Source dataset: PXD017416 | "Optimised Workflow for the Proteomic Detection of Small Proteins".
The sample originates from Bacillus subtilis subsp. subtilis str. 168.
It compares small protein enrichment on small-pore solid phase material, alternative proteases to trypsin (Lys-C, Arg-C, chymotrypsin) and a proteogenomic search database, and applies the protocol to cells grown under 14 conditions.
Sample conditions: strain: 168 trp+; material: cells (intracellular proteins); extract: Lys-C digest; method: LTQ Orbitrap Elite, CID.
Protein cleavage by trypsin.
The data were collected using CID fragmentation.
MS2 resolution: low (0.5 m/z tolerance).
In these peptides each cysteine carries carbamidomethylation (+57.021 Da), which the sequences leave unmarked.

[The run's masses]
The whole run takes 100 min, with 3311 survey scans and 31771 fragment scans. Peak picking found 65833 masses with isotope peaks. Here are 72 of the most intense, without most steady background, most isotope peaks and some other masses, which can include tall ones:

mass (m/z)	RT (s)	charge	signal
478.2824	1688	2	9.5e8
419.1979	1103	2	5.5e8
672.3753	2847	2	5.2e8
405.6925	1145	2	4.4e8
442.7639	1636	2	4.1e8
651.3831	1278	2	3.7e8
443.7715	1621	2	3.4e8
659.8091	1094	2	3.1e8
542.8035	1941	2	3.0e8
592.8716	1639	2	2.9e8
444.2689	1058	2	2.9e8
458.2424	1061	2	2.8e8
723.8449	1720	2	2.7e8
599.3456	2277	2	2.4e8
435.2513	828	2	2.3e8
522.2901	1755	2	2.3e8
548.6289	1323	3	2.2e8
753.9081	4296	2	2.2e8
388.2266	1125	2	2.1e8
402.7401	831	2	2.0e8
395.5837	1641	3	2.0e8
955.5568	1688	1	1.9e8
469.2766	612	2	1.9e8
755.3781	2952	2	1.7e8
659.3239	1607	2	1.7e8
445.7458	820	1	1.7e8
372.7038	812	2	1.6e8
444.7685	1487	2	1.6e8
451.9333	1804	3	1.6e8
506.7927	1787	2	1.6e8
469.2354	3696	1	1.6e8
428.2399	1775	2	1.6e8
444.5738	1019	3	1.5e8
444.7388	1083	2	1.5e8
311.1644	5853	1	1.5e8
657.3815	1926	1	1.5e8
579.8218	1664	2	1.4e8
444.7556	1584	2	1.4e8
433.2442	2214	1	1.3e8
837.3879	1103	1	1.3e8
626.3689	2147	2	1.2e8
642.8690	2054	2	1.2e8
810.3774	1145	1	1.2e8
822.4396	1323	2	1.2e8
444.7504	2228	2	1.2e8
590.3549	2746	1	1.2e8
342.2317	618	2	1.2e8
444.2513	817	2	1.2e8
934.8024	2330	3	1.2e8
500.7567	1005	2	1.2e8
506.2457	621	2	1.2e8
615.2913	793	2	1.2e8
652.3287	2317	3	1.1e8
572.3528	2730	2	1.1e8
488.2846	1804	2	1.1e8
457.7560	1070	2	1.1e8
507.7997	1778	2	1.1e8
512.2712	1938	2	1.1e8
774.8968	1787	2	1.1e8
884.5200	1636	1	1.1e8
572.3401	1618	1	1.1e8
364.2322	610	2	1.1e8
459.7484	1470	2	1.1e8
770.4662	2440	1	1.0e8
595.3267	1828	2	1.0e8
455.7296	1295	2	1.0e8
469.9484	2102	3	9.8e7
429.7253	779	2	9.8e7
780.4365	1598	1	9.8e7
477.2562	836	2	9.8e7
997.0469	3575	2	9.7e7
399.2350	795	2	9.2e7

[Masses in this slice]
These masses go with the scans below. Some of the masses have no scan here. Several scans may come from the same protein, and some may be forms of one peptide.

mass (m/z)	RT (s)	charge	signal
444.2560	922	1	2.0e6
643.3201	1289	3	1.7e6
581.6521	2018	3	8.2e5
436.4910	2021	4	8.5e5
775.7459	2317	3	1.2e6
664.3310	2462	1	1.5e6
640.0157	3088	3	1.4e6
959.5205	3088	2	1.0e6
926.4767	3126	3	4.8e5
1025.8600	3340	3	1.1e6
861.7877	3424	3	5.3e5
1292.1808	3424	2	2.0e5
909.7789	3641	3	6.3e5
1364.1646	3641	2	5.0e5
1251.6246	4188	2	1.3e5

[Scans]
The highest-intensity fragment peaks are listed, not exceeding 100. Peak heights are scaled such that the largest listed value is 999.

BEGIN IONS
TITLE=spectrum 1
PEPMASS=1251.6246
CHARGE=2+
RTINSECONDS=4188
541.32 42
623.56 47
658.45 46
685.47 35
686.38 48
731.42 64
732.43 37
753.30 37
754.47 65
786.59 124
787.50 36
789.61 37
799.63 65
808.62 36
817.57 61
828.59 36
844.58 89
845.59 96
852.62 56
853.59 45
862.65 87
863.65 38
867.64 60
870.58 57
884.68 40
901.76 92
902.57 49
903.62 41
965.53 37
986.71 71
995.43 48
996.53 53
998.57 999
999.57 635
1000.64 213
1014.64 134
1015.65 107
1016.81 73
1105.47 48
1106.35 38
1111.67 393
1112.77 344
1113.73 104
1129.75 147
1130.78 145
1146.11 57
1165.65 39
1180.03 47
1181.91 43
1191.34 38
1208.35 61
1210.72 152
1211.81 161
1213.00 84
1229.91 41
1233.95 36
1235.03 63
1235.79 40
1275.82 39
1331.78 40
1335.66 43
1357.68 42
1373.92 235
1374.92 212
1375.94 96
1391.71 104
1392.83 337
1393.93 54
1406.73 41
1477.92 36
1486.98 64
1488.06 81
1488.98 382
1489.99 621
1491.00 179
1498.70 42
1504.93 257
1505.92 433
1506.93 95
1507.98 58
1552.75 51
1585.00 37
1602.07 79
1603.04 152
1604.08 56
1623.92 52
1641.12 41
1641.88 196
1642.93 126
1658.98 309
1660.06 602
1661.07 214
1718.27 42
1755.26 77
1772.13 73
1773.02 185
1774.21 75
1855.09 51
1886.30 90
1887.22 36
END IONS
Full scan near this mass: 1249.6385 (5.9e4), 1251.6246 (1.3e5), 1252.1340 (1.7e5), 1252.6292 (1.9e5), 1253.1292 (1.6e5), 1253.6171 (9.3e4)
Top candidate: FPEDELLGIDYVIPDYTYLVK
Reliability: 0.90
Competing matches: none found
From: Ribonuclease J1 (rnjA, Q45493)
Fragment annotation:
- y8, 998.57
- y8 13C, 999.57
- y9, 1111.67
- y12, 1488.98
- y9 13C, 1112.77
- y14, 1658.98
- b13, 1504.93
- y11, 1373.92
- y11 13C, 1374.92
- y14-NH3, 1641.88
- y10, 1210.72
- b10 or y19^2+, 1129.75
- b9, 1014.64
- y14-NH3 13C, 1642.93
- y6, 786.59
- b9 13C, 1015.65
- b12, 1391.71
- y7 or b8, 901.76
- b7, 844.58
- y15, 1772.13
- a9, 986.71
- b6, 731.42
- b13-H2O, 1486.98
- b9-H2O, 996.53
- y5, 623.56
- y14-H2O, 1641.12
- b6 13C, 732.43
- y6 13C, 787.50

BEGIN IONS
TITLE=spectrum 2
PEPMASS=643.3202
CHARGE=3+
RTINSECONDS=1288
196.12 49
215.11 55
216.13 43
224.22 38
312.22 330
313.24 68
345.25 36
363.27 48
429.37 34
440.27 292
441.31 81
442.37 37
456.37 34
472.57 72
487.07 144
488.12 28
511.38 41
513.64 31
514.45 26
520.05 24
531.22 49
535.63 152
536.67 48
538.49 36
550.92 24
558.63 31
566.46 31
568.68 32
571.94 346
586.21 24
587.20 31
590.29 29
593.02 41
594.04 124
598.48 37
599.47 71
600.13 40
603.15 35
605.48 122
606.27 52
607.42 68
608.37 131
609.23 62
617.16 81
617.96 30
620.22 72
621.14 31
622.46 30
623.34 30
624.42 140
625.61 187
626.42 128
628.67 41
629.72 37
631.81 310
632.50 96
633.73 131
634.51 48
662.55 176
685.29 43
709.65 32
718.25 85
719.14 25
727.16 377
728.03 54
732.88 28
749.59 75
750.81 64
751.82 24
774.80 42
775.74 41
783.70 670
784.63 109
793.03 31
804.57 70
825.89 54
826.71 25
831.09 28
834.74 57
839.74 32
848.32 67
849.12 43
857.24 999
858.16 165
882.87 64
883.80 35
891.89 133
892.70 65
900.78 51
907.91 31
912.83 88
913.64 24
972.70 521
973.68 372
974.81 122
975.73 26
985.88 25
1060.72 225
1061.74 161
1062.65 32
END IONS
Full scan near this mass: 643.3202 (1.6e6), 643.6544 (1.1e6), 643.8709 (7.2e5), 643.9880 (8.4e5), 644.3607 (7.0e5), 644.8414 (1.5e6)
Top candidate: NTFIEHNEINRMPANK
Reliability: 0.99
Competing matches: none found
From: Ribonuclease J1 (rnjA, Q45493)
Fragment annotation:
- y14^2+, 857.24
- y13^2+, 783.70
- y12^2+, 727.16
- y14^3+, 571.94
- y11^2+, 662.55
- b15^2+, 891.89
- y10^2+, 594.04
- b5 or y15^3+, 605.48
- b3, 363.27

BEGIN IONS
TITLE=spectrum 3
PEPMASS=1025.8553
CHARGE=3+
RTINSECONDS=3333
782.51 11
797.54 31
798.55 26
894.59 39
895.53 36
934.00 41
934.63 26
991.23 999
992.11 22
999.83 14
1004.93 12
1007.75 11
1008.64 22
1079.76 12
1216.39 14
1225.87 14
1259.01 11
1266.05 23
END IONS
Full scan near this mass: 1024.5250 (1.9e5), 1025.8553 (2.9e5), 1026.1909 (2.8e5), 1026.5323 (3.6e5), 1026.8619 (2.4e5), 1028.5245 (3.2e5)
Top candidate: FDYLPEITPELLGYAGSAGSKVGTGGMKSK at M+2
Reliability: 0.50
Competing matches: something else, 0.50
From: Glutamate 5-kinase 1 (proB, P39820), if the peptide is right
Fragment annotation:
- b17^2+, 934.00

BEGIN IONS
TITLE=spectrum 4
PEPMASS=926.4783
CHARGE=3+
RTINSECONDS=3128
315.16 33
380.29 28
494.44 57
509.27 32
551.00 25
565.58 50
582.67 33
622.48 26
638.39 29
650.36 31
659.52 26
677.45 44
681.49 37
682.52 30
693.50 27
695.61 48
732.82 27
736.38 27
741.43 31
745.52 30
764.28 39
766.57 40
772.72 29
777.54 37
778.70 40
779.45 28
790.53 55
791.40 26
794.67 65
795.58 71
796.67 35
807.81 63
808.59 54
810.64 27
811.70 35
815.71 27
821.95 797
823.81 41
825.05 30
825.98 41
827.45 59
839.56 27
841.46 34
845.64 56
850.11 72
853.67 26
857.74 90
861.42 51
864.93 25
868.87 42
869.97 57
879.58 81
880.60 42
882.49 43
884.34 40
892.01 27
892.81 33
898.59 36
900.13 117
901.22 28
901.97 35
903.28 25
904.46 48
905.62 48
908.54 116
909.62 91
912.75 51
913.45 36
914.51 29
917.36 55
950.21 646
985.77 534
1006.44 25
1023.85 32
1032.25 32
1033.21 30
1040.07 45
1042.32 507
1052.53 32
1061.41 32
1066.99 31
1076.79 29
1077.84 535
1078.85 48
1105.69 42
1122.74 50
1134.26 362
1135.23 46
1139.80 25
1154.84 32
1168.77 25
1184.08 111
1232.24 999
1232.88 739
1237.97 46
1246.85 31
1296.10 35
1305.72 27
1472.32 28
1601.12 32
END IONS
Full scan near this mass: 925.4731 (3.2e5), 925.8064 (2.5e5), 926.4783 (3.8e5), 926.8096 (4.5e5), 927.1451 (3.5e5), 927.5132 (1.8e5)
Top candidate: ADGAPVLAIAGQVSSGEVGRDYFQEIK
Reliability: 0.90
Competing matches: none found
From: Putative thiamine pyrophosphate-containing protein YdaP (ydaP, P96591)
Fragment annotation:
- y23^2+, 1232.24
- y23^3+, 821.95
- y17^2+, 950.21
- y20^2+, 1077.84
- y18^2+, 985.77
- y19^2+, 1042.32
- y21^2+, 1134.26
- a11, 908.54
- y22^2+, 1184.08
- y15^2+, 857.74
- b10, 879.58
- y6, 827.45
- b9-H2O, 790.53
- b8-H2O, 677.45
- b10 13C, 880.60
- b4, 315.16
- b9-H2O 13C, 791.40

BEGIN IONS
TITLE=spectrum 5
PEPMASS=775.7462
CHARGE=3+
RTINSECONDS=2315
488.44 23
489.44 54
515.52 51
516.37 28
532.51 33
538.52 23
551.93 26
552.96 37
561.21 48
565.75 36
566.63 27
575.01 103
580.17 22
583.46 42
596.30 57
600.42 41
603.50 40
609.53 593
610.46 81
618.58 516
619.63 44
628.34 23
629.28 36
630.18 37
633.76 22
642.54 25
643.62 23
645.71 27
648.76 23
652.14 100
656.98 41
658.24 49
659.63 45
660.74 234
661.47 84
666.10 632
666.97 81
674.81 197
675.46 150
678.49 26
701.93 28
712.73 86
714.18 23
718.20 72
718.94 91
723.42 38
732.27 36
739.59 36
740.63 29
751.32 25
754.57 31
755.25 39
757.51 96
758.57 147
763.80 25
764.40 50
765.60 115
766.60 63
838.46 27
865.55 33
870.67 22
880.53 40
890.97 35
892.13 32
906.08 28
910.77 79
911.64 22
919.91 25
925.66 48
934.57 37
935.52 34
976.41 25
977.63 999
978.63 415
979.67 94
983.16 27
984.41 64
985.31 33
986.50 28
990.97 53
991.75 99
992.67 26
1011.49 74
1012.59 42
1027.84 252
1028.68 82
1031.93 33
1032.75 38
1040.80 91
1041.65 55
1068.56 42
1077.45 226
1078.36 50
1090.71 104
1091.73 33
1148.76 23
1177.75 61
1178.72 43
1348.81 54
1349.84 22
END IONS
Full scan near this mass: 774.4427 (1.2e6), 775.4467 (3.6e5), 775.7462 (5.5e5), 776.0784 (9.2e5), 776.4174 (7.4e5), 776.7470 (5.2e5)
Top candidate: TAVSFFRTTHSIPDSYGIVVK
Reliability: 0.99
Competing matches: none found
From: Ribonuclease J1 (rnjA, Q45493)
Fragment annotation:
- y9, 977.63
- b12-H2O^2+, 666.10
- b11-H2O^2+, 609.53
- b11^2+, 618.58
- y9 13C, 978.63
- y18^2+, 1027.84
- y19^2+, 1077.45
- b12^2+, 674.81
- y7, 765.60
- y10, 1090.71
- b10^2+, 575.01
- b19^2+, 1040.80
- y6-NH3 or b18^3+, 661.47
- y7 13C, 766.60
- y11, 1177.75
- b12, 1348.81
- y5, 515.52
- y11 13C, 1178.72
- y8, 880.53
- y10 13C, 1091.73
- y6, 678.49
- b10, 1148.76
- b12 13C, 1349.84

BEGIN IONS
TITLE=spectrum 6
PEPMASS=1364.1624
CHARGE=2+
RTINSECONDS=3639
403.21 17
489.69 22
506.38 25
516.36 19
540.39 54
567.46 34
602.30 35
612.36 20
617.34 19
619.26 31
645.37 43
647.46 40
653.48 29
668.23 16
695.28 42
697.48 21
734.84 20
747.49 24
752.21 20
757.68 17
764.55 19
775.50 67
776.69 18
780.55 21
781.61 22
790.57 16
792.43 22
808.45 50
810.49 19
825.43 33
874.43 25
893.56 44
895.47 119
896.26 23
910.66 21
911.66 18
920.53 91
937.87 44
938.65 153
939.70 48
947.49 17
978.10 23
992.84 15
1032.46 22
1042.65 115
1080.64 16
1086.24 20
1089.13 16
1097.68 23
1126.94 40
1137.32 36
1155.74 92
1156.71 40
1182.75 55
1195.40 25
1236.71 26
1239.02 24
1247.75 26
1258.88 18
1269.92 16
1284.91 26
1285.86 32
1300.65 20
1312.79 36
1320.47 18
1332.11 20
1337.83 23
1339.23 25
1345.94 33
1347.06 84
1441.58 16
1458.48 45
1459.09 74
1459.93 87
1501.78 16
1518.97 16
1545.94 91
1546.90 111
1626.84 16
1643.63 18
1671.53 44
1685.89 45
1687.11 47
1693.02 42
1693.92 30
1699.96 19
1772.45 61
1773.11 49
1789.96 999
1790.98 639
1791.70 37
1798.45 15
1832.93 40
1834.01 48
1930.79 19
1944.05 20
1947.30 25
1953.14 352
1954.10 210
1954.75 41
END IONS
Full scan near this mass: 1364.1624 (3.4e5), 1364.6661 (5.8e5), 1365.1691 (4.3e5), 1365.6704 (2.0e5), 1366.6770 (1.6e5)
Top candidate: YAGELIQYPFSSSELFNQLYETK
Reliability: 0.99
Competing matches: none found
From: Bifunctional oligoribonuclease and PAP phosphatase NrnA (nrnA, O34600)
Fragment annotation:
- y15, 1789.96
- y15 13C, 1790.98
- y16, 1953.14
- y16 13C, 1954.10
- b8, 938.65
- y7 or y15^2+, 895.47
- y8, 1042.65
- y9, 1155.74
- y13, 1545.94
- b8-H2O, 920.53
- b7, 775.50
- b10, 1182.75
- y4, 540.39
- b16 13C, 1834.01
- b8 13C, 939.70
- b15, 1685.89
- y14, 1693.02
- b16, 1832.93
- b6, 647.46
- y9 13C, 1156.71
- y14 13C, 1693.92
- y5, 653.48
- y10, 1284.91
- a5, 506.38
- a7, 747.49
- y18^2+, 1097.68
- y6, 781.61
- a8, 910.66
- b5-H2O, 516.36
- b7 13C, 776.69

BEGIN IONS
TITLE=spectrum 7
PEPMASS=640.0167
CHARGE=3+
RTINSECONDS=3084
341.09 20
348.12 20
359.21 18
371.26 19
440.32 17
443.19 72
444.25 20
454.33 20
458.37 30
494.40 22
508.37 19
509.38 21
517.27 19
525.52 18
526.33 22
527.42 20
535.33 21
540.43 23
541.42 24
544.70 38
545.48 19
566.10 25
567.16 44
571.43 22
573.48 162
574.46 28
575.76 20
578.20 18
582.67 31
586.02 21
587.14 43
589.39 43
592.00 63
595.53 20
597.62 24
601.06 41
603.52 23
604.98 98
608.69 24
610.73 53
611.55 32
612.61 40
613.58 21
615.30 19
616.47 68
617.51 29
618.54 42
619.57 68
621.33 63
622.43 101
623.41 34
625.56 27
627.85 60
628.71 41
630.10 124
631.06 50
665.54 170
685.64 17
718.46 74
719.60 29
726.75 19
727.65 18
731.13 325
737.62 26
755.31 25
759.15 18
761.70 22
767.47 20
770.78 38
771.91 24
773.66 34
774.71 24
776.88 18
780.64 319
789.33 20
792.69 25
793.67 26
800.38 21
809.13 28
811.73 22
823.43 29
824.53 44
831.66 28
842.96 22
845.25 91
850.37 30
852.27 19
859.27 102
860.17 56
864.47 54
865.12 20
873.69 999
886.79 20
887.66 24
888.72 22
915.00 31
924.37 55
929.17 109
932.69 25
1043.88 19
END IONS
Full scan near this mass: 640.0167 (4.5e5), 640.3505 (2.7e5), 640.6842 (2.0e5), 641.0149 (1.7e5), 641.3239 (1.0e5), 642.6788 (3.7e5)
Top candidate: ATGEVMAIGRTLEESLLK
Reliability: 0.99
Competing matches: none found
From: Carbamoyl phosphate synthase pyrimidine-specific large chain (pyrAB, P25994)
Fragment annotation:
- y16^2+, 873.69
- y13^2+, 731.13
- y14^2+, 780.64
- y12^2+ or b13^2+, 665.54
- y10^2+, 573.48
- y11^2+, 630.10
- y15^2+, 845.25
- y6, 718.46
- y6 13C, 719.60

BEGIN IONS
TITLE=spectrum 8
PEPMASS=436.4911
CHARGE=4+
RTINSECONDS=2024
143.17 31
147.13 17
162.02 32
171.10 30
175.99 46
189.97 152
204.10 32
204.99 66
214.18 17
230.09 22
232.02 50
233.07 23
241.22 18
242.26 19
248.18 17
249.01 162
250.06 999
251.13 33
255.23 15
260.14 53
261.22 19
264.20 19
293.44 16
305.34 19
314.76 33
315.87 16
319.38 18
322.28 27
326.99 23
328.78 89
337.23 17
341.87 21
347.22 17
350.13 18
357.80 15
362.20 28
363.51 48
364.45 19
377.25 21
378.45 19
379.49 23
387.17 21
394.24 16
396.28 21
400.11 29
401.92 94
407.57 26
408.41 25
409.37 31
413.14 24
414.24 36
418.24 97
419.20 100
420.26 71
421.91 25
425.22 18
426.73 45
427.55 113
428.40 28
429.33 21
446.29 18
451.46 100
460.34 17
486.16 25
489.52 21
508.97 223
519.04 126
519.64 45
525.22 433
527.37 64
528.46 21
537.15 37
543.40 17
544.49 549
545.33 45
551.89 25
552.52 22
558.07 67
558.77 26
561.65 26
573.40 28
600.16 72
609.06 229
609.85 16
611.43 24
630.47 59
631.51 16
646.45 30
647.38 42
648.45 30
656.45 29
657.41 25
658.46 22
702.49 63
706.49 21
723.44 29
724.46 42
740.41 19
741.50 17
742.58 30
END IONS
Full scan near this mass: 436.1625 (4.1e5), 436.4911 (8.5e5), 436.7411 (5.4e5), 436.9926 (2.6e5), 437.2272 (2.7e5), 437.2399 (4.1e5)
Top candidate: AVRSLEADVYHLELK
Reliability: 0.99
Competing matches: none found
From: Carbamoyl phosphate synthase pyrimidine-specific large chain (pyrAB, P25994)
Fragment annotation:
- y9^2+, 544.49
- y13^3+, 525.22
- y10^2+, 609.06
- y8^2+, 508.97
- y7^2+, 451.46
- y6^2+, 401.92
- b6^2+, 328.78
- b5, 527.37
- y2, 260.14
- b4, 414.24
- b2, 171.10
- b5 13C, 528.46

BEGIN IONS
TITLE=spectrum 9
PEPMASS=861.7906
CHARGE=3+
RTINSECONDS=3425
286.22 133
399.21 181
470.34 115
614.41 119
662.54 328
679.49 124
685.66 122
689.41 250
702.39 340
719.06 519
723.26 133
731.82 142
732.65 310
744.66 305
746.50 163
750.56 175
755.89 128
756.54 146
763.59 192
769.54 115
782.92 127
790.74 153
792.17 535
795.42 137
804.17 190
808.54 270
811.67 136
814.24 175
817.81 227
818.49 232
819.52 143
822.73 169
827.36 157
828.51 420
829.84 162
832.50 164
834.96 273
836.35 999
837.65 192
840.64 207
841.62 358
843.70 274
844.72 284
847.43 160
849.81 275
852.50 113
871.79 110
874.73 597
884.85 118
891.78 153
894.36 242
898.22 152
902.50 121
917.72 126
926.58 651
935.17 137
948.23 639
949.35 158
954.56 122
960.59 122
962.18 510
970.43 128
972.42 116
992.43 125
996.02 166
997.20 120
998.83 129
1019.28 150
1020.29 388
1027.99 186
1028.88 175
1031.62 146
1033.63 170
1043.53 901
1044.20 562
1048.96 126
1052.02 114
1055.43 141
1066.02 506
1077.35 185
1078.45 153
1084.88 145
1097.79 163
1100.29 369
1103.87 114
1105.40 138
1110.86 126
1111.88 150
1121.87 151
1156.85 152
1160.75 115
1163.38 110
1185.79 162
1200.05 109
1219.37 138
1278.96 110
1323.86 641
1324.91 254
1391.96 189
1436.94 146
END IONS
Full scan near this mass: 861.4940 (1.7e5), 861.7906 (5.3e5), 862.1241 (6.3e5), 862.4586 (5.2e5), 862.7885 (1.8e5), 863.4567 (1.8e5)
Top candidate: AAELIYAGIVGDTGRFLFPNTTEK
Reliability: 0.99
Competing matches: none found
From: Bifunctional oligoribonuclease and PAP phosphatase NrnA (nrnA, O34600)
Fragment annotation:
- y7, 836.35
- y19^2+, 1043.53
- y17^2+, 926.58
- b18^2+, 948.23
- b17^2+, 874.73
- y14^2+, 792.17
- y18^2+, 962.18
- y20^2+, 1100.29
- y15^2+, 841.62
- b15^2+, 744.66
- y6, 689.41
- y13^2+, 763.59
- y21^2+, 1156.85
- y16^2+, 898.22
- b23^2+, 1219.37
- b9, 902.50

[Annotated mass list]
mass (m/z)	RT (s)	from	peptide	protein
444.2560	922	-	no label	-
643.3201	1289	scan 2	NTFIEHNEINRMPANK	rnjA
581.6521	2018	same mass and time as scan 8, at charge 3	AVRSLEADVYHLELK	pyrAB
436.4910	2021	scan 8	AVRSLEADVYHLELK	pyrAB
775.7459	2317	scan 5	TAVSFFRTTHSIPDSYGIVVK	rnjA
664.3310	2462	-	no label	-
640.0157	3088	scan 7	ATGEVMAIGRTLEESLLK	pyrAB
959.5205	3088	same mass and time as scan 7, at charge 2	ATGEVMAIGRTLEESLLK	pyrAB
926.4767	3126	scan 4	ADGAPVLAIAGQVSSGEVGRDYFQEIK	ydaP
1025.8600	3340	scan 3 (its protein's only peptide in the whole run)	FDYLPEITPELLGYAGSAGSKVGTGGMKSK at M+2 (uncertain)	proB, if the peptide is right (rests on one peptide)
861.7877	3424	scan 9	AAELIYAGIVGDTGRFLFPNTTEK	nrnA
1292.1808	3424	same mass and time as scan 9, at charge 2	AAELIYAGIVGDTGRFLFPNTTEK	nrnA
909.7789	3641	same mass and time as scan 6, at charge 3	YAGELIQYPFSSSELFNQLYETK	nrnA
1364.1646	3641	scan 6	YAGELIQYPFSSSELFNQLYETK	nrnA
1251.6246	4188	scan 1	FPEDELLGIDYVIPDYTYLVK	rnjA

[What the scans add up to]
- Scans 1, 2 and 5: 3 peptides of Ribonuclease J1 (rnjA, Q45493). These scans cover residues 42-62, 133-153 and 277-292 of its 555 residues.
- Scans 6 and 9: 2 peptides of Bifunctional oligoribonuclease and PAP phosphatase NrnA (nrnA, O34600). These scans cover residues 145-168 and 172-194 of its 313 residues.
- Scans 7 and 8: 2 peptides of Carbamoyl phosphate synthase pyrimidine-specific large chain (pyrAB, P25994). These scans cover residues 378-410 of its 1071 residues.